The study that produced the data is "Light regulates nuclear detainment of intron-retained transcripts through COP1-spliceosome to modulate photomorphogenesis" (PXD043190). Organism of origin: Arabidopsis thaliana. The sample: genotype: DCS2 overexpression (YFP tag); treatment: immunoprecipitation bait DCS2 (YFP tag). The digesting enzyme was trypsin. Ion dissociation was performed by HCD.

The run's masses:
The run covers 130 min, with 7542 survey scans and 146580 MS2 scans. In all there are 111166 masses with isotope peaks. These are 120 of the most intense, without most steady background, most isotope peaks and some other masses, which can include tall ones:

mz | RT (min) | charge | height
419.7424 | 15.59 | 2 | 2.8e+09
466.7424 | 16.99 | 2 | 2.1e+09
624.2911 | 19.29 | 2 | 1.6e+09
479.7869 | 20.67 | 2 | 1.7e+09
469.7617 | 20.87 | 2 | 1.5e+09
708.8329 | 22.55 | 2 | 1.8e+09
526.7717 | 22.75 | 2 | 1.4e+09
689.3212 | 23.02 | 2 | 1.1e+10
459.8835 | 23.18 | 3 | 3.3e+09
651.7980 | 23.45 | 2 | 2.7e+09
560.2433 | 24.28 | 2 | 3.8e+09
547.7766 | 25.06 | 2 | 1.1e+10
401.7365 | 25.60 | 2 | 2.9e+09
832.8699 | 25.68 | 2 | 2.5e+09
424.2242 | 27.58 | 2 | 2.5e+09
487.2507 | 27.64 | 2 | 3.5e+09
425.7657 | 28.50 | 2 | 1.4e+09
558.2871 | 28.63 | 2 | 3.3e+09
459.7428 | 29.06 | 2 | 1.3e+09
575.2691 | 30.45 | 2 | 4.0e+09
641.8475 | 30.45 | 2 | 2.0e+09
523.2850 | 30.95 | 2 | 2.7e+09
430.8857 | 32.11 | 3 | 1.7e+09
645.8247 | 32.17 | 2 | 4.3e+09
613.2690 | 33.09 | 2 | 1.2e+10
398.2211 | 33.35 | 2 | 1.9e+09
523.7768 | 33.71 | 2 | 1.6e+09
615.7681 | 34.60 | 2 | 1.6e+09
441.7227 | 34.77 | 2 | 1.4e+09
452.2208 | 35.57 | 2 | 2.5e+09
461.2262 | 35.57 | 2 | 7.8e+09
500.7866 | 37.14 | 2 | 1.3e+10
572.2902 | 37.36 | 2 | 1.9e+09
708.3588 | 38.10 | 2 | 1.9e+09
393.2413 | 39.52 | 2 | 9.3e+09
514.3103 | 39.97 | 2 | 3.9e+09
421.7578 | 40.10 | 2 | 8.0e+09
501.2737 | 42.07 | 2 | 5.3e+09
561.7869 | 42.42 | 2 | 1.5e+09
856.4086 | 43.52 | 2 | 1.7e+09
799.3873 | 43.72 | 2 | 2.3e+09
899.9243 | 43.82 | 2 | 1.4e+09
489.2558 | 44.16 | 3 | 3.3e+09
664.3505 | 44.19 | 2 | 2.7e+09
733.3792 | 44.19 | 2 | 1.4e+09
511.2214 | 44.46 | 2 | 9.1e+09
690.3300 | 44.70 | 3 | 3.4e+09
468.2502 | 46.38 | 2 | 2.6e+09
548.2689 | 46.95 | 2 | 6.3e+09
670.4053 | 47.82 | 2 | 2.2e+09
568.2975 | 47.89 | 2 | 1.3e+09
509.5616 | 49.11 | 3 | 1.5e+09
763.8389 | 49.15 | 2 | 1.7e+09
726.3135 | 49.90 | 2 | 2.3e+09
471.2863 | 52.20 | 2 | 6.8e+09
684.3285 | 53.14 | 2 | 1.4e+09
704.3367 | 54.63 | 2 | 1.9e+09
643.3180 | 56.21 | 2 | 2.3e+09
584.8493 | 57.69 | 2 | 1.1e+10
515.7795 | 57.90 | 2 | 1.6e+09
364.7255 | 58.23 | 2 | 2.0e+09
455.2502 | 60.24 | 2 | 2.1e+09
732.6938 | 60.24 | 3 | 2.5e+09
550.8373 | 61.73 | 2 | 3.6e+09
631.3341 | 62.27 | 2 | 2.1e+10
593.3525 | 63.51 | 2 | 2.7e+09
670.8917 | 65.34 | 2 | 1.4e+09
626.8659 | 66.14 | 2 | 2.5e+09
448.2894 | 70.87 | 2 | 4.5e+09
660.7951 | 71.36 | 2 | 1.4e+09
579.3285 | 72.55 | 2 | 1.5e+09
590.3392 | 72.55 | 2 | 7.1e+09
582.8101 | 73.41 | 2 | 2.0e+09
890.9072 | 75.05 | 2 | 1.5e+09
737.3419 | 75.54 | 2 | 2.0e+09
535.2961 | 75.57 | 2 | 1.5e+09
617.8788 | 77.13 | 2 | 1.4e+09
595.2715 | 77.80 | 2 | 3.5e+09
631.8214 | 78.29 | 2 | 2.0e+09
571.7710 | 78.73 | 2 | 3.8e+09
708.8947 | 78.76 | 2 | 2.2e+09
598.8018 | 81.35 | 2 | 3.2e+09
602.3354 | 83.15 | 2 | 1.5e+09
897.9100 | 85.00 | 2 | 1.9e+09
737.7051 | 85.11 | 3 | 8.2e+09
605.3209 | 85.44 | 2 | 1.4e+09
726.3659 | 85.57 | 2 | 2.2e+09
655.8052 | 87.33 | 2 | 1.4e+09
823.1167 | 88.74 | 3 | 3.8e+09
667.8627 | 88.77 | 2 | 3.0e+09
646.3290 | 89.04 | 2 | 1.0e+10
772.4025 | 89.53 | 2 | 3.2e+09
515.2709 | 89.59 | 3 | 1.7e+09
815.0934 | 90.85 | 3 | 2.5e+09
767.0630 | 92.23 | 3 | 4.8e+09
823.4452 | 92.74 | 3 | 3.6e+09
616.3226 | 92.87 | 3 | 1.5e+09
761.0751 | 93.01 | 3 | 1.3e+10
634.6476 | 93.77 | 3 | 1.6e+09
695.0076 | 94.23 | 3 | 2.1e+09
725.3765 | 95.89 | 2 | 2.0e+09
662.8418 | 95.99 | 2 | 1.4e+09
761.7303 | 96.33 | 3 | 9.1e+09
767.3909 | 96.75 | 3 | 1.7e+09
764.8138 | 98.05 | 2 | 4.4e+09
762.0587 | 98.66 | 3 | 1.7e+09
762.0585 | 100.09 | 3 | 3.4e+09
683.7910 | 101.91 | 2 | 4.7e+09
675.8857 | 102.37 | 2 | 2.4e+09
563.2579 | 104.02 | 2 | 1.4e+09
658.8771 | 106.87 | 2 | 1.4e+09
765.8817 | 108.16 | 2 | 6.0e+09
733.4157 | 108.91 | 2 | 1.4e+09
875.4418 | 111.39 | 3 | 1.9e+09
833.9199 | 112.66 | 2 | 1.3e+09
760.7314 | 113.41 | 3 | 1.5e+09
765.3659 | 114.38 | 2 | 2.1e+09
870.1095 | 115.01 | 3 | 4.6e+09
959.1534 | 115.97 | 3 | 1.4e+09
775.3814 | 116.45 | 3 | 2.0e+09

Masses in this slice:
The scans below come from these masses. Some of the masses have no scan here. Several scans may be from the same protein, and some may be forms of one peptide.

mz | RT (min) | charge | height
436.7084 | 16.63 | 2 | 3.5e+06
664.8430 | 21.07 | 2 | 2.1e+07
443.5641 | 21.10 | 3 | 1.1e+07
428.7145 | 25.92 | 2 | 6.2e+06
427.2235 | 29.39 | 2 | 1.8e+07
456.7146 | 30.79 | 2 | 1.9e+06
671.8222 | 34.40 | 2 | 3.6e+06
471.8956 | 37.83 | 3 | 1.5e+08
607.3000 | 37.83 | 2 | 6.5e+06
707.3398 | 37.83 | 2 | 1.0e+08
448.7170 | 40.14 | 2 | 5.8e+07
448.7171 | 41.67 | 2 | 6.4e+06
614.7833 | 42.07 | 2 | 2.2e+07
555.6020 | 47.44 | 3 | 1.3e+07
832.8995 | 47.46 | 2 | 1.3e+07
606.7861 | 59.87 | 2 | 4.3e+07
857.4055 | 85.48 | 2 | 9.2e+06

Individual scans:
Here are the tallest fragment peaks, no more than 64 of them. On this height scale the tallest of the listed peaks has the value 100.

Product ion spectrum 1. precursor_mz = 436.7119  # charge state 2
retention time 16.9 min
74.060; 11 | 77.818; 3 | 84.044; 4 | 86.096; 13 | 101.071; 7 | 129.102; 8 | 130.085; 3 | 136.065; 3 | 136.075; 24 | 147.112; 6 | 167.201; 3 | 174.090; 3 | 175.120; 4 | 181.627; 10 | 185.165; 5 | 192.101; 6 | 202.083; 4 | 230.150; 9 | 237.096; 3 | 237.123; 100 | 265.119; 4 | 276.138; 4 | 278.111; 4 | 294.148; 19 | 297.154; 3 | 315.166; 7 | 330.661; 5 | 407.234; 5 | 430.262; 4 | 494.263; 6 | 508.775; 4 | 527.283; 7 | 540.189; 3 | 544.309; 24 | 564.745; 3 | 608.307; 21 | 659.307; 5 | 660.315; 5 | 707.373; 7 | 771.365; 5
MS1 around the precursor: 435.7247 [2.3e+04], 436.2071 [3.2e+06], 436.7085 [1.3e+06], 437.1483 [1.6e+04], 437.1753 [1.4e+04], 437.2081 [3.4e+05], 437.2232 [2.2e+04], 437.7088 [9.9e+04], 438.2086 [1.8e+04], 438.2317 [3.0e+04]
Interpretation: TYNSIM[Oxidation]K 99%
Protein: Actin-8 (ACT8, Q96293) (or a close relative)
Fragment annotation:
74.060; 11 a1+ | 77.818; 3 ? | 84.044; 4 ? | 86.096; 13 imm(L/I) | 101.071; 7 ? | 129.102; 8 y1-H2O+ | 130.085; 3 y1-NH3+ | 136.065; 3 ? | 136.075; 24 imm(Y) | 147.112; 6 y1+ | 167.201; 3 ? | 174.090; 3 ? | 175.120; 4 ? | 181.627; 10 ? | 185.165; 5 ? | 192.101; 6 ? | 202.083; 4 internal-NS | 230.150; 9 y2-CH4SO+ | 237.096; 3 ? | 237.123; 100 a2+ | 265.119; 4 b2+ | 276.138; 4 y2-H2O+ | 278.111; 4 internal-YN | 294.148; 19 y2+ | 297.154; 3 internal-NSI-H2O | 315.166; 7 internal-NSI | 330.661; 5 ? | 407.234; 5 y3+ | 430.262; 4 ? | 494.263; 6 y4+ | 508.775; 4 ? | 527.283; 7 ? | 540.189; 3 ? | 544.309; 24 y5-CH4SO+ | 564.745; 3 ? | 608.307; 21 y5+ | 659.307; 5 ? | 660.315; 5 ? | 707.373; 7 y6-CH4SO+ | 771.365; 5 y6+

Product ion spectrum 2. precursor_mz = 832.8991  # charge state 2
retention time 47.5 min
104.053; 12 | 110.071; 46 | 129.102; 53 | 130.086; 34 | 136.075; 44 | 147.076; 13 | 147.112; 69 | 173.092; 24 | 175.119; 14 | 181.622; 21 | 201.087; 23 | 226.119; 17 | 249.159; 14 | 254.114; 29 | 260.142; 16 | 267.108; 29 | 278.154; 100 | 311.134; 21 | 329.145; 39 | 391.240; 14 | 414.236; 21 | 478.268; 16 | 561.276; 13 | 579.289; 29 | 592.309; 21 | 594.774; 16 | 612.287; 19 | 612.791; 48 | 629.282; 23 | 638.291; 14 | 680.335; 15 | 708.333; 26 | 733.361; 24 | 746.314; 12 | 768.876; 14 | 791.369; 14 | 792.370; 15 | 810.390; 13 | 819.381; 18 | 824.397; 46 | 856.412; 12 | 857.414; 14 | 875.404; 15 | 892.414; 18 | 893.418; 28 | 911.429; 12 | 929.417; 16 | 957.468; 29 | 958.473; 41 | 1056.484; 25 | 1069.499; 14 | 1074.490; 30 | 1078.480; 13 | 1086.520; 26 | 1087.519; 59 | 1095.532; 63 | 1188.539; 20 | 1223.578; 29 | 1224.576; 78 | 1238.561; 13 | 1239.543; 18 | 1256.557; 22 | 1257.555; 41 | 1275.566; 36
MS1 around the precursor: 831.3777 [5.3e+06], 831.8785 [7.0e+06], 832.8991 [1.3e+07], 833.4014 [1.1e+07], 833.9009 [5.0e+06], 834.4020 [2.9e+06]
Interpretation: EAAGIHETTYNSIMK 99%
Protein: Actin-8 (ACT8, Q96293) (or a close relative)
Fragment annotation:
104.053; 12 imm(M) | 110.071; 46 imm(H) | 129.102; 53 y1-H2O+ | 130.086; 34 y1-NH3+ | 136.075; 44 imm(Y) | 147.076; 13 ? | 147.112; 69 y1+ | 173.092; 24 a2+ | 175.119; 14 ? | 181.622; 21 ? | 201.087; 23 b2+ | 226.119; 17 ? | 249.159; 14 ? | 254.114; 29 b3-H2O+ | 260.142; 16 y2-H2O+ | 267.108; 29 internal-HE | 278.154; 100 y2+ | 311.134; 21 b4-H2O+ | 329.145; 39 b4+ | 391.240; 14 y3+ | 414.236; 21 ? | 478.268; 16 y4+ | 561.276; 13 b6-H2O+ | 579.289; 29 b6+ | 592.309; 21 y5+ | 594.774; 16 ? | 612.287; 19 y10++ | 612.791; 48 ? | 629.282; 23 b12-NH3++ | 638.291; 14 ? | 680.335; 15 a7+ | 708.333; 26 b7+ | 733.361; 24 ? | 746.314; 12 ? | 768.876; 14 ? | 791.369; 14 b8-H2O+ | 792.370; 15 ? | 810.390; 13 ? | 819.381; 18 ? | 824.397; 46 precursor-NH3++ | 856.412; 12 y7+ | 857.414; 14 ? | 875.404; 15 ? | 892.414; 18 b9-H2O+ | 893.418; 28 ? | 911.429; 12 ? | 929.417; 16 ? | 957.468; 29 y8+ | 958.473; 41 ? | 1056.484; 25 ? | 1069.499; 14 y9-NH3+ | 1074.490; 30 ? | 1078.480; 13 ? | 1086.520; 26 y9+ | 1087.519; 59 ? | 1095.532; 63 ? | 1188.539; 20 ? | 1223.578; 29 y10+ | 1224.576; 78 ? | 1238.561; 13 ? | 1239.543; 18 ? | 1256.557; 22 b12-H2O+ | 1257.555; 41 b12-NH3+ | 1275.566; 36 ?

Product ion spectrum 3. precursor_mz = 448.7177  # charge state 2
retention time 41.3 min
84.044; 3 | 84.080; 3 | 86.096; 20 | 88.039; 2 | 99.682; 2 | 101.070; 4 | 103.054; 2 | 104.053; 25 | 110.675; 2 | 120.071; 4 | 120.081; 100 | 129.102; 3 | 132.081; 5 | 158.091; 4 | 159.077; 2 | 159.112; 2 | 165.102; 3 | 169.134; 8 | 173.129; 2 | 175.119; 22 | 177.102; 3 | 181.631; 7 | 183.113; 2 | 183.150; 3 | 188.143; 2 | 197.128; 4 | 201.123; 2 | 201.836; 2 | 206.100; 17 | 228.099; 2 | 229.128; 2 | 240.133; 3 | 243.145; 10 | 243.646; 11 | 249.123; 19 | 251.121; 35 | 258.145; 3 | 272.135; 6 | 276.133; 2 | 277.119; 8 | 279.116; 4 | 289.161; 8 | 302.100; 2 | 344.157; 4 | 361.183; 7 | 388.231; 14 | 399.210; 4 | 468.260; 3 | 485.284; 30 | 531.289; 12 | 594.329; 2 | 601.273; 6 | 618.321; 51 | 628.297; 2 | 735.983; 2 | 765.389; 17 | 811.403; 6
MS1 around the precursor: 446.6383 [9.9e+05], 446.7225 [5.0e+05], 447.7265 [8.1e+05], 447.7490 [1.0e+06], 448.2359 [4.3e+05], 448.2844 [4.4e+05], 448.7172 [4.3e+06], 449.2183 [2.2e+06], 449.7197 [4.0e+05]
Interpretation: MFSGIADR 98%
Protein: Actin-8 (ACT8, Q96293) (or a close relative)
Fragment annotation:
84.044; 3 ? | 84.080; 3 ? | 86.096; 20 imm(L/I) | 88.039; 2 imm(D) | 99.682; 2 ? | 101.070; 4 ? | 103.054; 2 ? | 104.053; 25 imm(M) | 110.675; 2 ? | 120.071; 4 ? | 120.081; 100 imm(F) | 129.102; 3 ? | 132.081; 5 ? | 158.091; 4 y1-NH3+ | 159.077; 2 ? | 159.112; 2 ? | 165.102; 3 ? | 169.134; 8 ? | 173.129; 2 ? | 175.119; 22 y1+ | 177.102; 3 ? | 181.631; 7 ? | 183.113; 2 ? | 183.150; 3 ? | 188.143; 2 ? | 197.128; 4 ? | 201.123; 2 ? | 201.836; 2 ? | 206.100; 17 ? | 228.099; 2 ? | 229.128; 2 ? | 240.133; 3 internal-SGI-H2O | 243.145; 10 ? | 243.646; 11 ? | 249.123; 19 ? | 251.121; 35 a2+ | 258.145; 3 internal-SGI | 272.135; 6 y2-H2O+ | 276.133; 2 ? | 277.119; 8 ? | 279.116; 4 b2+ | 289.161; 8 ? | 302.100; 2 ? | 344.157; 4 y3-NH3+ | 361.183; 7 y3+ | 388.231; 14 ? | 399.210; 4 ? | 468.260; 3 ? | 485.284; 30 ? | 531.289; 12 y5+ | 594.329; 2 ? | 601.273; 6 ? | 618.321; 51 y6+ | 628.297; 2 ? | 735.983; 2 ? | 765.389; 17 y7+ | 811.403; 6 ?

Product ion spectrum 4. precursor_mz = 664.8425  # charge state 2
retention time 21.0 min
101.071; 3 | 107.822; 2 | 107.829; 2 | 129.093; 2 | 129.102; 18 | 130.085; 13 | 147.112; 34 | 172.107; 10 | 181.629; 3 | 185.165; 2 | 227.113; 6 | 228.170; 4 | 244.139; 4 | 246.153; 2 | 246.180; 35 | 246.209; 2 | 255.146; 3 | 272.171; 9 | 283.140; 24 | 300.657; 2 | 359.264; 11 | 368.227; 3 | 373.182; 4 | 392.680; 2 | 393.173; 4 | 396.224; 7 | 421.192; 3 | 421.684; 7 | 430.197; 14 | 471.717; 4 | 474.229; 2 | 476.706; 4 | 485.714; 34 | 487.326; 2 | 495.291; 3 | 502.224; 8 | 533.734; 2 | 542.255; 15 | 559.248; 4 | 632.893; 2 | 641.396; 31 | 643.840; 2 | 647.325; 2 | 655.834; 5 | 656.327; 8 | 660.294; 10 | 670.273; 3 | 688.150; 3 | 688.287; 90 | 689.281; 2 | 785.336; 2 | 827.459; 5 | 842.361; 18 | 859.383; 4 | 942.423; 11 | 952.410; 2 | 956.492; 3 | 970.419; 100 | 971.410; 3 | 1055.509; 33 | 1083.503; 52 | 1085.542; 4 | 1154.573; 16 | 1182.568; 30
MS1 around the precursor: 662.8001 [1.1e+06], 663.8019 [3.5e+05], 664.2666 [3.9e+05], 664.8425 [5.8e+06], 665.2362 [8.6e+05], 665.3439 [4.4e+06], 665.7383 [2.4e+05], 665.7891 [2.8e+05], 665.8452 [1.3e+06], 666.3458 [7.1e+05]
Interpretation: SREEGEPGQIVK 99%
Protein: Large ribosomal subunit protein uL24c (RPL24, P92959)
Fragment annotation:
101.071; 3 imm(Q) | 107.822; 2 ? | 107.829; 2 ? | 129.093; 2 ? | 129.102; 18 y1-H2O+ | 130.085; 13 y1-NH3+ | 147.112; 34 y1+ | 172.107; 10 ? | 181.629; 3 ? | 185.165; 2 ? | 227.113; 6 b2-NH3+ | 228.170; 4 y2-H2O+ | 244.139; 4 b2+ | 246.153; 2 ? | 246.180; 35 y2+ | 246.209; 2 ? | 255.146; 3 ? | 272.171; 9 ? | 283.140; 24 internal-PGQ | 300.657; 2 ? | 359.264; 11 y3+ | 368.227; 3 ? | 373.182; 4 b3+ | 392.680; 2 ? | 393.173; 4 b7++ | 396.224; 7 internal-PGQI | 421.192; 3 ? | 421.684; 7 b8++ | 430.197; 14 ? | 471.717; 4 ? | 474.229; 2 a4+ | 476.706; 4 b9-H2O++ | 485.714; 34 b9++ | 487.326; 2 y4+ | 495.291; 3 internal-PGQIV | 502.224; 8 b4+ | 533.734; 2 ? | 542.255; 15 b10++ | 559.248; 4 b5+ | 632.893; 2 ? | 641.396; 31 y6+ | 643.840; 2 ? | 647.325; 2 ? | 655.834; 5 precursor-H2O++ | 656.327; 8 precursor-NH3++ | 660.294; 10 a6+ | 670.273; 3 b6-H2O+ | 688.150; 3 ? | 688.287; 90 b6+ | 689.281; 2 ? | 785.336; 2 b7+ | 827.459; 5 y8+ | 842.361; 18 b8+ | 859.383; 4 ? | 942.423; 11 a9+ | 952.410; 2 b9-H2O+ | 956.492; 3 y9+ | 970.419; 100 b9+ | 971.410; 3 ? | 1055.509; 33 a10+ | 1083.503; 52 b10+ | 1085.542; 4 y10+ | 1154.573; 16 a11+ | 1182.568; 30 b11+

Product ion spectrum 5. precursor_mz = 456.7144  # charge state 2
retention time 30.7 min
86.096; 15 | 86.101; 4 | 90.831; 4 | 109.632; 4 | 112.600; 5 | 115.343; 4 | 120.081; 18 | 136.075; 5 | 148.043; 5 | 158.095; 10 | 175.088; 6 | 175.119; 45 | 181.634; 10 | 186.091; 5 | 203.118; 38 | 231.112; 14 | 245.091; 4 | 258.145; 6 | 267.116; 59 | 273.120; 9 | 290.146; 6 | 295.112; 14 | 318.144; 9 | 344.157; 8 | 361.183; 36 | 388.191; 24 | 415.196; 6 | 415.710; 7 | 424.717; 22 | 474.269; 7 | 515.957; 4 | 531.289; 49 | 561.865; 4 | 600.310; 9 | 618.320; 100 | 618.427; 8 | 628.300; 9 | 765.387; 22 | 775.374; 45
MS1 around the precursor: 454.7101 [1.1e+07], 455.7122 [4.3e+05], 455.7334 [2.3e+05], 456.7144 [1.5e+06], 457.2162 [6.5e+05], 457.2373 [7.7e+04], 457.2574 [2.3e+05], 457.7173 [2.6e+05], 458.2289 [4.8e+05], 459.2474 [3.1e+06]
Compared with scan 3, the neutral mass is about 15.99 Da heavier. Shared peaks include that scan's y1+, y3+, y5+, y6+ and y7+. Moved by the same mass: scan 3's b2+ to 295.112.
Interpretation: M[Oxidation]FSGIADR 99%
Protein: Actin-8 (ACT8, Q96293) (or a close relative)
Fragment annotation:
86.096; 15 imm(L/I) | 86.101; 4 ? | 90.831; 4 ? | 109.632; 4 ? | 112.600; 5 ? | 115.343; 4 ? | 120.081; 18 imm(F) | 136.075; 5 ? | 148.043; 5 ? | 158.095; 10 y1-NH3+ | 175.088; 6 ? | 175.119; 45 y1+ | 181.634; 10 ? | 186.091; 5 ? | 203.118; 38 ? | 231.112; 14 b2-CH4SO+ | 245.091; 4 ? | 258.145; 6 internal-SGI | 267.116; 59 a2+ | 273.120; 9 y2-NH3+ | 290.146; 6 y2+ | 295.112; 14 b2+ | 318.144; 9 b3-CH4SO+ | 344.157; 8 y3-NH3+ | 361.183; 36 y3+ | 388.191; 24 ? | 415.196; 6 ? | 415.710; 7 ? | 424.717; 22 precursor-CH4SO++ | 474.269; 7 y4+ | 515.957; 4 ? | 531.289; 49 y5+ | 561.865; 4 ? | 600.310; 9 y6-H2O+ | 618.320; 100 y6+ | 618.427; 8 ? | 628.300; 9 ? | 765.387; 22 y7+ | 775.374; 45 ?

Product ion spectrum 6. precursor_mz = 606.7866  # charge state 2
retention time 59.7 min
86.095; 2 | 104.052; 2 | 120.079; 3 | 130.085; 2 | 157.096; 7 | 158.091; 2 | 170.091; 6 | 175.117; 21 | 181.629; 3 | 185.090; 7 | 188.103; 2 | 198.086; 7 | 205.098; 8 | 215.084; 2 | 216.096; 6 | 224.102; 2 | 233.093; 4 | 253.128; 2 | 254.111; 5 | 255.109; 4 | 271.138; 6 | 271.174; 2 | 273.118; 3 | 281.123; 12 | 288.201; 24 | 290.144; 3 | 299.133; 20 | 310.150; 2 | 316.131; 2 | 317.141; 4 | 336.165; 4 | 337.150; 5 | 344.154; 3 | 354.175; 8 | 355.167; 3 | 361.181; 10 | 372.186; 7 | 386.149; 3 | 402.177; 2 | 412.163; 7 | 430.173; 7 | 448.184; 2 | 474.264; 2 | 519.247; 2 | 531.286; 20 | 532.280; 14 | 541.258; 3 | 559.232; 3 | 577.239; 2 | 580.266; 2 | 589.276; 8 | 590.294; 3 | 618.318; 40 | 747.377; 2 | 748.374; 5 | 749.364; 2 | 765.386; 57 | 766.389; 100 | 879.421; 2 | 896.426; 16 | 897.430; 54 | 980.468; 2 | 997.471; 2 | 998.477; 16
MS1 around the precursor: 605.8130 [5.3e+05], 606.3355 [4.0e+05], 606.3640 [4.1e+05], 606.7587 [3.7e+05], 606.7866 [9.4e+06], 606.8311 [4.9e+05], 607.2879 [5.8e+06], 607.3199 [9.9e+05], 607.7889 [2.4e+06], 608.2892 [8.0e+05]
Relative to scan 3, the neutral mass is about 316.14 Da heavier. The peaks in common include that scan's y1+, y3+, y5+, y6+ and y7+.
Interpretation: GGTTMFSGIADR 99%
Protein: Actin-8 (ACT8, Q96293) (or a close relative)
Fragment annotation:
86.095; 2 imm(L/I) | 104.052; 2 imm(M) | 120.079; 3 imm(F) | 130.085; 2 ? | 157.096; 7 ? | 158.091; 2 y1-NH3+ | 170.091; 6 ? | 175.117; 21 y1+ | 181.629; 3 ? | 185.090; 7 ? | 188.103; 2 a3+ | 198.086; 7 b3-H2O+ | 205.098; 8 internal-TM-CO | 215.084; 2 internal-TM-H2O | 216.096; 6 b3+ | 224.102; 2 ? | 233.093; 4 internal-TM | 253.128; 2 ? | 254.111; 5 ? | 255.109; 4 ? | 271.138; 6 ? | 271.174; 2 ? | 273.118; 3 y2-NH3+ | 281.123; 12 ? | 288.201; 24 ? | 290.144; 3 y2+ | 299.133; 20 b4-H2O+ | 310.150; 2 ? | 316.131; 2 ? | 317.141; 4 b4+ | 336.165; 4 ? | 337.150; 5 ? | 344.154; 3 y3-NH3+ | 354.175; 8 ? | 355.167; 3 ? | 361.181; 10 y3+ | 372.186; 7 ? | 386.149; 3 ? | 402.177; 2 ? | 412.163; 7 ? | 430.173; 7 b5-H2O+ | 448.184; 2 b5+ | 474.264; 2 y4+ | 519.247; 2 ? | 531.286; 20 y5+ | 532.280; 14 ? | 541.258; 3 ? | 559.232; 3 ? | 577.239; 2 b6-H2O+ | 580.266; 2 ? | 589.276; 8 ? | 590.294; 3 ? | 618.318; 40 y6+ | 747.377; 2 y7-H2O+ | 748.374; 5 ? | 749.364; 2 ? | 765.386; 57 y7+ | 766.389; 100 ? | 879.421; 2 ? | 896.426; 16 y8+ | 897.430; 54 ? | 980.468; 2 ? | 997.471; 2 y9+ | 998.477; 16 ?

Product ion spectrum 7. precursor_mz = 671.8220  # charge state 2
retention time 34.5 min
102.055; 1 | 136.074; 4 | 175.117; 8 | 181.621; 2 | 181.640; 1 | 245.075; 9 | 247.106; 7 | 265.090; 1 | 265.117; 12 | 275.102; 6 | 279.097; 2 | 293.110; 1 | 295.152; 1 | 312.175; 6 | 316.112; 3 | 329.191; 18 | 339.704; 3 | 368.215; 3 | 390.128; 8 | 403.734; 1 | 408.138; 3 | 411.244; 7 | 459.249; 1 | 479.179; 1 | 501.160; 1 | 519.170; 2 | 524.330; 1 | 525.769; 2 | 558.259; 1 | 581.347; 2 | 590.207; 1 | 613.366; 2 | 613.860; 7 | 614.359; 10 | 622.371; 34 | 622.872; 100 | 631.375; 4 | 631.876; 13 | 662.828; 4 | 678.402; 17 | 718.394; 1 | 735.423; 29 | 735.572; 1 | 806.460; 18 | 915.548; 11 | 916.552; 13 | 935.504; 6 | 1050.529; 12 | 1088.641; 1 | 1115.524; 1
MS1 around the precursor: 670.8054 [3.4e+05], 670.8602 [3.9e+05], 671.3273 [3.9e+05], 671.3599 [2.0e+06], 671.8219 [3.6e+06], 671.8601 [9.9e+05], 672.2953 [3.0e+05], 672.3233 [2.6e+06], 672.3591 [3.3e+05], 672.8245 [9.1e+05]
Interpretation: EYDEAGPGIVHR 99%
Protein: Actin-8 (ACT8, Q96293) (or a close relative)
Fragment annotation:
102.055; 1 a1+ | 136.074; 4 imm(Y) | 175.117; 8 y1+ | 181.621; 2 ? | 181.640; 1 ? | 245.075; 9 ? | 247.106; 7 ? | 265.090; 1 ? | 265.117; 12 a2+ | 275.102; 6 b2-H2O+ | 279.097; 2 ? | 293.110; 1 b2+ | 295.152; 1 y2-NH3+ | 312.175; 6 y2+ | 316.112; 3 internal-DEA | 329.191; 18 ? | 339.704; 3 y6++ | 368.215; 3 y7++ | 390.128; 8 b3-H2O+ | 403.734; 1 y8++ | 408.138; 3 b3+ | 411.244; 7 y3+ | 459.249; 1 y9-H2O++ | 479.179; 1 internal-YDEA | 501.160; 1 ? | 519.170; 2 b4-H2O+ | 524.330; 1 y4+ | 525.769; 2 y10++ | 558.259; 1 ? | 581.347; 2 y5+ | 590.207; 1 b5-H2O+ | 613.366; 2 ? | 613.860; 7 ? | 614.359; 10 ? | 622.371; 34 ? | 622.872; 100 ? | 631.375; 4 ? | 631.876; 13 ? | 662.828; 4 ? | 678.402; 17 y6+ | 718.394; 1 y7-NH3+ | 735.423; 29 y7+ | 735.572; 1 ? | 806.460; 18 y8+ | 915.548; 11 ? | 916.552; 13 ? | 935.504; 6 y9+ | 1050.529; 12 y10+ | 1088.641; 1 ? | 1115.524; 1 ?

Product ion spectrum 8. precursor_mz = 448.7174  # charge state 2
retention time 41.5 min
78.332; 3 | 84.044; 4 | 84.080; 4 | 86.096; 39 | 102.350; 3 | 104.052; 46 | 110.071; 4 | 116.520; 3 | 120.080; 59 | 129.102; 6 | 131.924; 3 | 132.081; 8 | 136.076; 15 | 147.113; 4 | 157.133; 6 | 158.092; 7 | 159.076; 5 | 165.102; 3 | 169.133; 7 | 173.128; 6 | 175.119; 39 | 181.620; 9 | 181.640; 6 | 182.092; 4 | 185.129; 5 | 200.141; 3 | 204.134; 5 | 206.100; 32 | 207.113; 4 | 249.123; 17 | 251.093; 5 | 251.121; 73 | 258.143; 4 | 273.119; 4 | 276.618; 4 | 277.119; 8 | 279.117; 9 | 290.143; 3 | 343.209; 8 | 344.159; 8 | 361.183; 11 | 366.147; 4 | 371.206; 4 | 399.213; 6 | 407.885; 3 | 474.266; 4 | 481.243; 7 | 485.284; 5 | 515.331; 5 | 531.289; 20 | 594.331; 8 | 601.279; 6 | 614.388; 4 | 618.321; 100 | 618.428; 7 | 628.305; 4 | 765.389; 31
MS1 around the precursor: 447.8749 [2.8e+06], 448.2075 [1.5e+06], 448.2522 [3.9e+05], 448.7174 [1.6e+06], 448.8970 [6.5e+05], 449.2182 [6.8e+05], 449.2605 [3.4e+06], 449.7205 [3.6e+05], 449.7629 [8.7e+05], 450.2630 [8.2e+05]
Same precursor as scan 3 and at about the same time. The peaks in common include that scan's b2+, y1+, y3+, y5+, y6+ and y7+.
Interpretation: MFSGIADR 99%
Protein: Actin-8 (ACT8, Q96293) (or a close relative)
Fragment annotation:
78.332; 3 ? | 84.044; 4 ? | 84.080; 4 ? | 86.096; 39 imm(L/I) | 102.350; 3 ? | 104.052; 46 imm(M) | 110.071; 4 ? | 116.520; 3 ? | 120.080; 59 imm(F) | 129.102; 6 ? | 131.924; 3 ? | 132.081; 8 ? | 136.076; 15 ? | 147.113; 4 ? | 157.133; 6 internal-IA-CO | 158.092; 7 y1-NH3+ | 159.076; 5 ? | 165.102; 3 ? | 169.133; 7 ? | 173.128; 6 ? | 175.119; 39 y1+ | 181.620; 9 ? | 181.640; 6 ? | 182.092; 4 ? | 185.129; 5 internal-IA | 200.141; 3 ? | 204.134; 5 ? | 206.100; 32 ? | 207.113; 4 ? | 249.123; 17 ? | 251.093; 5 ? | 251.121; 73 a2+ | 258.143; 4 internal-SGI | 273.119; 4 y2-NH3+ | 276.618; 4 ? | 277.119; 8 ? | 279.117; 9 b2+ | 290.143; 3 y2+ | 343.209; 8 ? | 344.159; 8 y3-NH3+ | 361.183; 11 y3+ | 366.147; 4 b3+ | 371.206; 4 ? | 399.213; 6 ? | 407.885; 3 ? | 474.266; 4 y4+ | 481.243; 7 ? | 485.284; 5 ? | 515.331; 5 ? | 531.289; 20 y5+ | 594.331; 8 ? | 601.279; 6 ? | 614.388; 4 ? | 618.321; 100 y6+ | 618.428; 7 ? | 628.305; 4 ? | 765.389; 31 y7+

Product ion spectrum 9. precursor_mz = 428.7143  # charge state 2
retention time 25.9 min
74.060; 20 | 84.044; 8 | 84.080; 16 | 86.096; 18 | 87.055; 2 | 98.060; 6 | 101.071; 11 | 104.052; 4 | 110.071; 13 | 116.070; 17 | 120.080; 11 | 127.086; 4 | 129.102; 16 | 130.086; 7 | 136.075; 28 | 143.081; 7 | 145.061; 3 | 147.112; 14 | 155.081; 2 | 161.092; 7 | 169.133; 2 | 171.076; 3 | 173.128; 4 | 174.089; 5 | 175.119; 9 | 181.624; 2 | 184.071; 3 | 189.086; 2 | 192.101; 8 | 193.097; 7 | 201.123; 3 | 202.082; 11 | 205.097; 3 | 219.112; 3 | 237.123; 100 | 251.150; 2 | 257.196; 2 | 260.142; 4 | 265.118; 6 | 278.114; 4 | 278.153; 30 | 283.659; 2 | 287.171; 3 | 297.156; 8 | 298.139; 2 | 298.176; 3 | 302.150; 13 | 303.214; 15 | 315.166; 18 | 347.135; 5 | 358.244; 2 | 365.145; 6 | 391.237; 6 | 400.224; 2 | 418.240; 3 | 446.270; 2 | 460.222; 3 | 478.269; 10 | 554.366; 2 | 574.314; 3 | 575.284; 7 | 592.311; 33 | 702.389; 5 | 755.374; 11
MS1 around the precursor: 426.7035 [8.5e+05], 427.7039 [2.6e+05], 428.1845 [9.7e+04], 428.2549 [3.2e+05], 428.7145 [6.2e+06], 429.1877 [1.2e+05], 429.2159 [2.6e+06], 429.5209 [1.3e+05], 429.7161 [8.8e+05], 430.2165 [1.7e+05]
Against scan 1, the neutral mass is about 16.00 Da lighter. The peaks in common include scan 1's b2+ and y1+. Shifted by that mass: that scan's y2+ to 278.153, y3+ to 391.237, y4+ to 478.269, y5+ to 592.311, y6+ to 755.374.
Interpretation: TYNSIMK 99%
Protein: Actin-8 (ACT8, Q96293) (or a close relative)
Fragment annotation:
74.060; 20 a1+ | 84.044; 8 ? | 84.080; 16 imm(K-NH3) | 86.096; 18 imm(L/I) | 87.055; 2 imm(N) | 98.060; 6 ? | 101.071; 11 ? | 104.052; 4 imm(M) | 110.071; 13 ? | 116.070; 17 ? | 120.080; 11 ? | 127.086; 4 ? | 129.102; 16 y1-H2O+ | 130.086; 7 y1-NH3+ | 136.075; 28 imm(Y) | 143.081; 7 ? | 145.061; 3 ? | 147.112; 14 y1+ | 155.081; 2 ? | 161.092; 7 ? | 169.133; 2 ? | 171.076; 3 ? | 173.128; 4 internal-SI-CO | 174.089; 5 internal-NS-CO | 175.119; 9 ? | 181.624; 2 ? | 184.071; 3 internal-NS-H2O | 189.086; 2 ? | 192.101; 8 ? | 193.097; 7 ? | 201.123; 3 internal-SI | 202.082; 11 internal-NS | 205.097; 3 ? | 219.112; 3 ? | 237.123; 100 a2+ | 251.150; 2 ? | 257.196; 2 ? | 260.142; 4 y2-H2O+ | 265.118; 6 b2+ | 278.114; 4 internal-YN | 278.153; 30 y2+ | 283.659; 2 ? | 287.171; 3 ? | 297.156; 8 internal-NSI-H2O | 298.139; 2 ? | 298.176; 3 ? | 302.150; 13 ? | 303.214; 15 ? | 315.166; 18 internal-NSI | 347.135; 5 internal-YNS-H2O | 358.244; 2 ? | 365.145; 6 internal-YNS | 391.237; 6 y3+ | 400.224; 2 ? | 418.240; 3 ? | 446.270; 2 ? | 460.222; 3 ? | 478.269; 10 y4+ | 554.366; 2 ? | 574.314; 3 ? | 575.284; 7 y5-NH3+ | 592.311; 33 y5+ | 702.389; 5 ? | 755.374; 11 y6+

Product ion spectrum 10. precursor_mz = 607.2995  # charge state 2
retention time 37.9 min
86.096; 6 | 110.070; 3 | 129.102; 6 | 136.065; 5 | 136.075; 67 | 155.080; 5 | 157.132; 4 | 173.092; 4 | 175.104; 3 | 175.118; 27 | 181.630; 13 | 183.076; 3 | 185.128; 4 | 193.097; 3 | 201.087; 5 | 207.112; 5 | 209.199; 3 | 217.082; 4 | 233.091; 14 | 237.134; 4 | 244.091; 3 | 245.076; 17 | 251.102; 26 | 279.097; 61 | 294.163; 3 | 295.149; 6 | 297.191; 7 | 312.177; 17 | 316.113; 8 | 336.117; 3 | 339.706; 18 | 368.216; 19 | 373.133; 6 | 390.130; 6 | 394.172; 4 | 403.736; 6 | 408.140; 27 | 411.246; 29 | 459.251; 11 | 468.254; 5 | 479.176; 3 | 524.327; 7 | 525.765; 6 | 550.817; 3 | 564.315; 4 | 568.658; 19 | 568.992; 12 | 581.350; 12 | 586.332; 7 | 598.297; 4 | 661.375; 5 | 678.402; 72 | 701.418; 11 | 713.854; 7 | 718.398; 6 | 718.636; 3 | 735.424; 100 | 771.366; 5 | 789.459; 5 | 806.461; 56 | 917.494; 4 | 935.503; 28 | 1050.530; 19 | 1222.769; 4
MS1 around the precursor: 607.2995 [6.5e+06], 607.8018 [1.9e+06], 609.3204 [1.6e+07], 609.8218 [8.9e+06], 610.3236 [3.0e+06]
Compared with scan 7, this peptide measures about 129.05 Da lighter. Shared peaks include scan 7's y6++, y7+, y7++, y8+, y8++, y9+, y10+ and y10++. Shifted by that mass: scan 7's b3+ to 279.097 (b2+ here).
Interpretation: YDEAGPGIVHR 99%
Protein: Actin-8 (ACT8, Q96293) (or a close relative)
Fragment annotation:
86.096; 6 imm(L/I) | 110.070; 3 imm(H) | 129.102; 6 ? | 136.065; 5 ? | 136.075; 67 imm(Y) | 155.080; 5 internal-GP | 157.132; 4 ? | 173.092; 4 internal-EA-CO | 175.104; 3 ? | 175.118; 27 y1+ | 181.630; 13 ? | 183.076; 3 internal-EA-H2O | 185.128; 4 ? | 193.097; 3 ? | 201.087; 5 internal-EA | 207.112; 5 ? | 209.199; 3 ? | 217.082; 4 internal-DE-CO | 233.091; 14 ? | 237.134; 4 internal-VH | 244.091; 3 ? | 245.076; 17 internal-DE | 251.102; 26 a2+ | 279.097; 61 b2+ | 294.163; 3 ? | 295.149; 6 y2-NH3+ | 297.191; 7 ? | 312.177; 17 y2+ | 316.113; 8 internal-DEA | 336.117; 3 ? | 339.706; 18 y6++ | 368.216; 19 y7++ | 373.133; 6 internal-DEAG | 390.130; 6 b3-H2O+ | 394.172; 4 ? | 403.736; 6 y8++ | 408.140; 27 b3+ | 411.246; 29 y3+ | 459.251; 11 y9-H2O++ | 468.254; 5 y9++ | 479.176; 3 b4+ | 524.327; 7 y4+ | 525.765; 6 y10++ | 550.817; 3 ? | 564.315; 4 ? | 568.658; 19 ? | 568.992; 12 ? | 581.350; 12 y5+ | 586.332; 7 ? | 598.297; 4 precursor-H2O++ | 661.375; 5 y6-NH3+ | 678.402; 72 y6+ | 701.418; 11 ? | 713.854; 7 ? | 718.398; 6 y7-NH3+ | 718.636; 3 ? | 735.424; 100 y7+ | 771.366; 5 ? | 789.459; 5 ? | 806.461; 56 y8+ | 917.494; 4 y9-H2O+ | 935.503; 28 y9+ | 1050.530; 19 y10+ | 1222.769; 4 ?

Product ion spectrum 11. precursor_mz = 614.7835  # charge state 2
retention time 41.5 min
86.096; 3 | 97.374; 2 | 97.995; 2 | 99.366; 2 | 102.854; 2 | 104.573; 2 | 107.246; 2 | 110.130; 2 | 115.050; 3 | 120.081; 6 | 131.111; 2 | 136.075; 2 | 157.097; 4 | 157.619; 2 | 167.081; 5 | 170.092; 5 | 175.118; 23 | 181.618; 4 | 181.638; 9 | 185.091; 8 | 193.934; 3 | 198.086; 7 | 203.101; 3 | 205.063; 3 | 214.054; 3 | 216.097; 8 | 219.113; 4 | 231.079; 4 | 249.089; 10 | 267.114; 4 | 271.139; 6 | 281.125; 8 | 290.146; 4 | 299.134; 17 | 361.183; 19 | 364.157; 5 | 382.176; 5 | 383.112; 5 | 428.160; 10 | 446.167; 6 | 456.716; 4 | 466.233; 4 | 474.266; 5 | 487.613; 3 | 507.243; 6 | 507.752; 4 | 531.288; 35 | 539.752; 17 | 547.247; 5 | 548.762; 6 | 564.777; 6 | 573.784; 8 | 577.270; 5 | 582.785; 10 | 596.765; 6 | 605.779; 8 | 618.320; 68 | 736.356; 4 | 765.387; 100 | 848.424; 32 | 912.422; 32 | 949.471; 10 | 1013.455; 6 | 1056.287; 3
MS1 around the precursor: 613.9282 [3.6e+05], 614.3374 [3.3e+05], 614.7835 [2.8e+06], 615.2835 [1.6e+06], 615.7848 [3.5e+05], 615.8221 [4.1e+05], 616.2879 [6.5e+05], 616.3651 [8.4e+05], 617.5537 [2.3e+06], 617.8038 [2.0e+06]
Against scan 6, the neutral mass is about 15.99 Da heavier. Shared peaks include scan 6's b3+, y1+, y2+, y3+, y4+, y5+, y6+ and y7+. Shifted by that mass: that scan's y8+ to 912.422.
Interpretation: GGTTM[Oxidation]FSGIADR 99%
Protein: Actin-8 (ACT8, Q96293) (or a close relative)
Fragment annotation:
86.096; 3 imm(L/I) | 97.374; 2 ? | 97.995; 2 ? | 99.366; 2 ? | 102.854; 2 ? | 104.573; 2 ? | 107.246; 2 ? | 110.130; 2 ? | 115.050; 3 b2+ | 120.081; 6 imm(F) | 131.111; 2 ? | 136.075; 2 ? | 157.097; 4 ? | 157.619; 2 ? | 167.081; 5 ? | 170.092; 5 ? | 175.118; 23 y1+ | 181.618; 4 ? | 181.638; 9 ? | 185.091; 8 internal-TT-H2O | 193.934; 3 ? | 198.086; 7 b3-H2O+ | 203.101; 3 internal-TT | 205.063; 3 ? | 214.054; 3 ? | 216.097; 8 b3+ | 219.113; 4 ? | 231.079; 4 internal-TM[Oxidation]-H2O | 249.089; 10 internal-TM[Oxidation] | 267.114; 4 ? | 271.139; 6 ? | 281.125; 8 ? | 290.146; 4 y2+ | 299.134; 17 b4-H2O+ | 361.183; 19 y3+ | 364.157; 5 ? | 382.176; 5 ? | 383.112; 5 ? | 428.160; 10 ? | 446.167; 6 b5-H2O+ | 456.716; 4 y8++ | 466.233; 4 ? | 474.266; 5 y4+ | 487.613; 3 ? | 507.243; 6 y9++ | 507.752; 4 ? | 531.288; 35 y5+ | 539.752; 17 ? | 547.247; 5 b6-CH4SO+ | 548.762; 6 y10-H2O++ | 564.777; 6 ? | 573.784; 8 ? | 577.270; 5 y11-H2O++ | 582.785; 10 precursor-CH4SO++ | 596.765; 6 ? | 605.779; 8 precursor-H2O++ | 618.320; 68 y6+ | 736.356; 4 ? | 765.387; 100 y7+ | 848.424; 32 y8-CH4SO+ | 912.422; 32 y8+ | 949.471; 10 y9-CH4SO+ | 1013.455; 6 ? | 1056.287; 3 ?

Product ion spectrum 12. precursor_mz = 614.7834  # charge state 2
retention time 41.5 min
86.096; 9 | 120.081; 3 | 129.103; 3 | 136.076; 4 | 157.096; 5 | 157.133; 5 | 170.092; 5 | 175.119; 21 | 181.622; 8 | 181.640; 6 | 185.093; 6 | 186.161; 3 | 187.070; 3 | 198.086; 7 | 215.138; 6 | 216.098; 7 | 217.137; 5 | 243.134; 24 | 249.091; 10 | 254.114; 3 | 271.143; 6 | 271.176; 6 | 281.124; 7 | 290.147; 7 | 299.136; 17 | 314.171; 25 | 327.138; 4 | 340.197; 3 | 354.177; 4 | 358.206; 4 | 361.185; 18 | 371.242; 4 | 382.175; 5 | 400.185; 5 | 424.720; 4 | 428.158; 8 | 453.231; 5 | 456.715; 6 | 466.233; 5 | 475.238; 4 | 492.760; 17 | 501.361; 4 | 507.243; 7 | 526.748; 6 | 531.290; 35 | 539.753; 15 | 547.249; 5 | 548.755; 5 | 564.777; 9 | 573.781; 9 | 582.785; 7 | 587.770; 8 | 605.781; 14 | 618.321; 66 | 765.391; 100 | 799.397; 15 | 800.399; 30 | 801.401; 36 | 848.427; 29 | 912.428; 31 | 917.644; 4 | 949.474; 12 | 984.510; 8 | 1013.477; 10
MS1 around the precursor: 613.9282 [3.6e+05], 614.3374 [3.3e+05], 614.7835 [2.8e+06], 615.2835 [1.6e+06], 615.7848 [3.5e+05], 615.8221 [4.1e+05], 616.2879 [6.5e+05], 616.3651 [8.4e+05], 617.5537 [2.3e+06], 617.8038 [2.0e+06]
Same precursor as scan 11 and at about the same time. Recurring here: that scan's y2+, y3+, y5+, y6+, y7+, y8+, y8++ and y9++.
Interpretation: GGTTM[Oxidation]FSGIADR 99%
Protein: Actin-8 (ACT8, Q96293) (or a close relative)
Fragment annotation:
86.096; 9 imm(L/I) | 120.081; 3 imm(F) | 129.103; 3 ? | 136.076; 4 ? | 157.096; 5 ? | 157.133; 5 ? | 170.092; 5 ? | 175.119; 21 y1+ | 181.622; 8 ? | 181.640; 6 ? | 185.093; 6 ? | 186.161; 3 ? | 187.070; 3 ? | 198.086; 7 b3-H2O+ | 215.138; 6 ? | 216.098; 7 b3+ | 217.137; 5 ? | 243.134; 24 ? | 249.091; 10 internal-TM[Oxidation] | 254.114; 3 ? | 271.143; 6 ? | 271.176; 6 ? | 281.124; 7 ? | 290.147; 7 y2+ | 299.136; 17 b4-H2O+ | 314.171; 25 ? | 327.138; 4 ? | 340.197; 3 ? | 354.177; 4 ? | 358.206; 4 ? | 361.185; 18 y3+ | 371.242; 4 ? | 382.175; 5 ? | 400.185; 5 b5-CH4SO+ | 424.720; 4 y8-CH4SO++ | 428.158; 8 ? | 453.231; 5 ? | 456.715; 6 y8++ | 466.233; 5 ? | 475.238; 4 y9-CH4SO++ | 492.760; 17 ? | 501.361; 4 ? | 507.243; 7 y9++ | 526.748; 6 ? | 531.290; 35 y5+ | 539.753; 15 ? | 547.249; 5 b6-CH4SO+ | 548.755; 5 y10-H2O++ | 564.777; 9 ? | 573.781; 9 ? | 582.785; 7 precursor-CH4SO++ | 587.770; 8 ? | 605.781; 14 precursor-H2O++ | 618.321; 66 y6+ | 765.391; 100 y7+ | 799.397; 15 ? | 800.399; 30 ? | 801.401; 36 ? | 848.427; 29 y8-CH4SO+ | 912.428; 31 y8+ | 917.644; 4 ? | 949.474; 12 y9-CH4SO+ | 984.510; 8 ? | 1013.477; 10 y9+

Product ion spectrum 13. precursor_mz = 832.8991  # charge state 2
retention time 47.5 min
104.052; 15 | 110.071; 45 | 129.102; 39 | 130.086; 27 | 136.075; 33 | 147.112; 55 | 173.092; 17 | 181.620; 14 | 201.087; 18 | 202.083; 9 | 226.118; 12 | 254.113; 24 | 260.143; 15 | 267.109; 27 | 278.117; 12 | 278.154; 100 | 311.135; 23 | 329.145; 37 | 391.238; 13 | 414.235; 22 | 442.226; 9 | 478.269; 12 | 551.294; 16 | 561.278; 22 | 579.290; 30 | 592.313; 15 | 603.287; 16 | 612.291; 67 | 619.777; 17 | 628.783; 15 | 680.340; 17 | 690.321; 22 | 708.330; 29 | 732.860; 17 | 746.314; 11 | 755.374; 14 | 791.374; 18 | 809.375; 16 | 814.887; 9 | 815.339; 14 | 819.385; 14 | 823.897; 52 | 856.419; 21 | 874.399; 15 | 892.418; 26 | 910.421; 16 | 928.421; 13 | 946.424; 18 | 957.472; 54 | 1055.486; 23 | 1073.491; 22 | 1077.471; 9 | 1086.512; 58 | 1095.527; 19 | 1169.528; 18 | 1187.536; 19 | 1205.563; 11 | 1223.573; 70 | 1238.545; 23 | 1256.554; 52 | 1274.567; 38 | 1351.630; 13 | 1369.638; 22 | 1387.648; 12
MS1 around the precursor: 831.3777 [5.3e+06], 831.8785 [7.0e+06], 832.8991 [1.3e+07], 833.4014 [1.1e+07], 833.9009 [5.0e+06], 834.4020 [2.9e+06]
The same precursor as scan 2 and at about the same time. The peaks in common include that scan's y3+, y4+, y5+, y7+, y8+, y9+, y10+ and y10++.
Interpretation: EAAGIHETTYNSIMK 99%
Protein: Actin-8 (ACT8, Q96293) (or a close relative)
Fragment annotation:
104.052; 15 imm(M) | 110.071; 45 imm(H) | 129.102; 39 y1-H2O+ | 130.086; 27 y1-NH3+ | 136.075; 33 imm(Y) | 147.112; 55 y1+ | 173.092; 17 a2+ | 181.620; 14 ? | 201.087; 18 b2+ | 202.083; 9 internal-NS | 226.118; 12 ? | 254.113; 24 b3-H2O+ | 260.143; 15 y2-H2O+ | 267.109; 27 internal-HE | 278.117; 12 ? | 278.154; 100 y2+ | 311.135; 23 b4-H2O+ | 329.145; 37 b4+ | 391.238; 13 y3+ | 414.235; 22 a5+ | 442.226; 9 b5+ | 478.269; 12 y4+ | 551.294; 16 a6+ | 561.278; 22 b6-H2O+ | 579.290; 30 b6+ | 592.313; 15 y5+ | 603.287; 16 y10-H2O++ | 612.291; 67 y10++ | 619.777; 17 ? | 628.783; 15 b12-H2O++ | 680.340; 17 a7+ | 690.321; 22 b7-H2O+ | 708.330; 29 b7+ | 732.860; 17 y13++ | 746.314; 11 ? | 755.374; 14 y6+ | 791.374; 18 b8-H2O+ | 809.375; 16 b8+ | 814.887; 9 ? | 815.339; 14 ? | 819.385; 14 ? | 823.897; 52 precursor-H2O++ | 856.419; 21 y7+ | 874.399; 15 ? | 892.418; 26 b9-H2O+ | 910.421; 16 b9+ | 928.421; 13 ? | 946.424; 18 ? | 957.472; 54 y8+ | 1055.486; 23 b10-H2O+ | 1073.491; 22 b10+ | 1077.471; 9 ? | 1086.512; 58 y9+ | 1095.527; 19 ? | 1169.528; 18 b11-H2O+ | 1187.536; 19 b11+ | 1205.563; 11 y10-H2O+ | 1223.573; 70 y10+ | 1238.545; 23 ? | 1256.554; 52 b12-H2O+ | 1274.567; 38 b12+ | 1351.630; 13 ? | 1369.638; 22 b13-H2O+ | 1387.648; 12 b13+

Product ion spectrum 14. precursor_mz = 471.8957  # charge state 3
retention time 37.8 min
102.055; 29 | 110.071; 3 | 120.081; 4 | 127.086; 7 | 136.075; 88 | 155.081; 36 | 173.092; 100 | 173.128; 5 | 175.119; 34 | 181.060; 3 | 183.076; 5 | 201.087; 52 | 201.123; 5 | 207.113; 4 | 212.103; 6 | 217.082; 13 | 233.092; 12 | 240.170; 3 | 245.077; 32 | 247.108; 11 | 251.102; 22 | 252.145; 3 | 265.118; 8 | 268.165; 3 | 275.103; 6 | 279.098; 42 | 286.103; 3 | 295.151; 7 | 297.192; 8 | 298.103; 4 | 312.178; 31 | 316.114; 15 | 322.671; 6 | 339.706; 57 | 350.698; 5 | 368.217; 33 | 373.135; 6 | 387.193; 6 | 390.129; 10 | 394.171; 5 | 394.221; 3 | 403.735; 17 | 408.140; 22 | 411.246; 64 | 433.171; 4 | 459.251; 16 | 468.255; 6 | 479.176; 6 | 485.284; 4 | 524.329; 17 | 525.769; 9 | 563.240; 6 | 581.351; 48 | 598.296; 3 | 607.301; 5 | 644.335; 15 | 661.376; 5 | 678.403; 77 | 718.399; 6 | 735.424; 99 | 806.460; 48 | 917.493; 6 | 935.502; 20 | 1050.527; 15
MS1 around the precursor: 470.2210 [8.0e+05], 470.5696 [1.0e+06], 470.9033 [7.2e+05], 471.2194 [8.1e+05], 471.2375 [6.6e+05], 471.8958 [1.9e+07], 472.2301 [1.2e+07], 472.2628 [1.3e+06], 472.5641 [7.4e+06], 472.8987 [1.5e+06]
Relative to scan 7, the neutral mass is about 71.04 Da heavier. Recurring here: scan 7's y6++, y7+, y7++, y8+, y8++, y9+, y10+ and y10++. Moved by the same mass: scan 7's b3+ to 479.176 (b4+ here).
Interpretation: AEYDEAGPGIVHR 99%
Protein: Actin-8 (ACT8, Q96293) (or a close relative)
Fragment annotation:
102.055; 29 imm(E) | 110.071; 3 imm(H) | 120.081; 4 ? | 127.086; 7 internal-GP-CO | 136.075; 88 imm(Y) | 155.081; 36 internal-GP | 173.092; 100 a2+ | 173.128; 5 ? | 175.119; 34 y1+ | 181.060; 3 ? | 183.076; 5 b2-H2O+ | 201.087; 52 b2+ | 201.123; 5 ? | 207.113; 4 ? | 212.103; 6 internal-GPG | 217.082; 13 internal-DE-CO | 233.092; 12 ? | 240.170; 3 ? | 245.077; 32 internal-DE | 247.108; 11 ? | 251.102; 22 internal-YD-CO | 252.145; 3 ? | 265.118; 8 ? | 268.165; 3 internal-PGI | 275.103; 6 ? | 279.098; 42 internal-YD | 286.103; 3 ? | 295.151; 7 y2-NH3+ | 297.192; 8 ? | 298.103; 4 internal-DEA-H2O | 312.178; 31 y2+ | 316.114; 15 internal-DEA | 322.671; 6 ? | 339.706; 57 y6++ | 350.698; 5 ? | 368.217; 33 y7++ | 373.135; 6 internal-DEAG | 387.193; 6 ? | 390.129; 10 internal-EYD-H2O | 394.171; 5 ? | 394.221; 3 y3-NH3+ | 403.735; 17 y8++ | 408.140; 22 internal-EYD | 411.246; 64 y3+ | 433.171; 4 ? | 459.251; 16 y9-H2O++ | 468.255; 6 y9++ | 479.176; 6 b4+ | 485.284; 4 ? | 524.329; 17 y4+ | 525.769; 9 y10++ | 563.240; 6 ? | 581.351; 48 y5+ | 598.296; 3 y11-H2O++ | 607.301; 5 y11++ | 644.335; 15 ? | 661.376; 5 y6-NH3+ | 678.403; 77 y6+ | 718.399; 6 y7-NH3+ | 735.424; 99 y7+ | 806.460; 48 y8+ | 917.493; 6 y9-H2O+ | 935.502; 20 y9+ | 1050.527; 15 y10+

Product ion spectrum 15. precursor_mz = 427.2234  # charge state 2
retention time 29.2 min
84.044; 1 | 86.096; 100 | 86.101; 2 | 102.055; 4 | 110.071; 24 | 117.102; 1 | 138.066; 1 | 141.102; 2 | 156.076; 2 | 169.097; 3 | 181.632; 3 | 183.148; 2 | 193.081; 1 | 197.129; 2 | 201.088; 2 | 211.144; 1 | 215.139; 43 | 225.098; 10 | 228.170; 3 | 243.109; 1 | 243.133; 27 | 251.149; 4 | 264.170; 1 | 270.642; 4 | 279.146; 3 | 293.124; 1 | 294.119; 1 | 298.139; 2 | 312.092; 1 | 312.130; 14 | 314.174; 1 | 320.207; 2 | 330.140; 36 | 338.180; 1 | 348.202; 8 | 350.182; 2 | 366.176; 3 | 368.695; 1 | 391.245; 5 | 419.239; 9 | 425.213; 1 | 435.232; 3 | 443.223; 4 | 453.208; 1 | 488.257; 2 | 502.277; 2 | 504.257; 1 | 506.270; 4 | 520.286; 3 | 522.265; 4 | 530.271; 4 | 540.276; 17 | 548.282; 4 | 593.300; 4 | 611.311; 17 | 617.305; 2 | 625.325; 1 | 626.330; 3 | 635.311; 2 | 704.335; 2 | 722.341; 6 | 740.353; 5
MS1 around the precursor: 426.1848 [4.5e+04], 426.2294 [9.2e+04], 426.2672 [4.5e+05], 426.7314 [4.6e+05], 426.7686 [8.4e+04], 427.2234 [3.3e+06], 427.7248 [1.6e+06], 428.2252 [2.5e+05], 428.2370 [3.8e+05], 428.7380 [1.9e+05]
Interpretation: IEAPIHSS 99%
Protein: Large ribosomal subunit protein uL24c (RPL24, P92959)
Fragment annotation:
84.044; 1 imm(E-H2O) | 86.096; 100 imm(L/I) | 86.101; 2 ? | 102.055; 4 imm(E) | 110.071; 24 imm(H) | 117.102; 1 ? | 138.066; 1 ? | 141.102; 2 internal-AP-CO | 156.076; 2 ? | 169.097; 3 internal-AP | 181.632; 3 ? | 183.148; 2 internal-PI-CO | 193.081; 1 y2+ | 197.129; 2 ? | 201.088; 2 internal-EA | 211.144; 1 internal-PI | 215.139; 43 a2+ | 225.098; 10 internal-HS | 228.170; 3 ? | 243.109; 1 ? | 243.133; 27 b2+ | 251.149; 4 internal-IH | 264.170; 1 ? | 270.642; 4 y5++ | 279.146; 3 ? | 293.124; 1 ? | 294.119; 1 ? | 298.139; 2 internal-EAP | 312.092; 1 ? | 312.130; 14 y3-H2O+ | 314.174; 1 b3+ | 320.207; 2 ? | 330.140; 36 y3+ | 338.180; 1 internal-IHS | 348.202; 8 internal-PIH | 350.182; 2 ? | 366.176; 3 ? | 368.695; 1 ? | 391.245; 5 ? | 419.239; 9 internal-APIH | 425.213; 1 y4-H2O+ | 435.232; 3 internal-PIHS | 443.223; 4 y4+ | 453.208; 1 ? | 488.257; 2 ? | 502.277; 2 ? | 504.257; 1 ? | 506.270; 4 ? | 520.286; 3 ? | 522.265; 4 y5-H2O+ | 530.271; 4 ? | 540.276; 17 y5+ | 548.282; 4 ? | 593.300; 4 y6-H2O+ | 611.311; 17 y6+ | 617.305; 2 ? | 625.325; 1 ? | 626.330; 3 ? | 635.311; 2 ? | 704.335; 2 ? | 722.341; 6 y7-H2O+ | 740.353; 5 y7+

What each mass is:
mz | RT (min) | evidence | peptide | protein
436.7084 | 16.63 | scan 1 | TYNSIM[Oxidation]K | ACT8 (or a close relative)
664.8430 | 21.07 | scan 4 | SREEGEPGQIVK | RPL24
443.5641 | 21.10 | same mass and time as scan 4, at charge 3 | SREEGEPGQIVK | RPL24
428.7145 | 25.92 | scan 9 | TYNSIMK | ACT8 (or a close relative)
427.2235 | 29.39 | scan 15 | IEAPIHSS | RPL24
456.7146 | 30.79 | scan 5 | M[Oxidation]FSGIADR | ACT8 (or a close relative)
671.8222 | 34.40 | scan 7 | EYDEAGPGIVHR | ACT8 (or a close relative)
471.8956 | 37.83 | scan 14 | AEYDEAGPGIVHR | ACT8 (or a close relative)
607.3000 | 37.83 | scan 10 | YDEAGPGIVHR | ACT8 (or a close relative)
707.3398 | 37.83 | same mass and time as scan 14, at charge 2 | AEYDEAGPGIVHR | ACT8 (or a close relative)
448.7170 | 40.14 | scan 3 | MFSGIADR | ACT8 (or a close relative)
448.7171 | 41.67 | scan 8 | MFSGIADR | ACT8 (or a close relative)
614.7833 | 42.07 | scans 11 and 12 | GGTTM[Oxidation]FSGIADR | ACT8 (or a close relative)
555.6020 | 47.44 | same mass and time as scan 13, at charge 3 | EAAGIHETTYNSIMK | ACT8 (or a close relative)
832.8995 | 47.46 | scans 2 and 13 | EAAGIHETTYNSIMK | ACT8 (or a close relative)
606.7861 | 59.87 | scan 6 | GGTTMFSGIADR | ACT8 (or a close relative)
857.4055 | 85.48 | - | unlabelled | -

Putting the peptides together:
- Scans 1, 2, 3, 5, 6, 7, 8, 9, 10, 11, 12, 13 and 14: 7 peptides of Actin-8 (ACT8, Q96293). These scans cover residues 272-286, 303-314 and 362-374 of its 377 residues. Each could also come from a close relative.
- Scans 4 and 15: 2 peptides of Large ribosomal subunit protein uL24c (RPL24, P92959). These scans cover residues 117-136 of its 198 residues.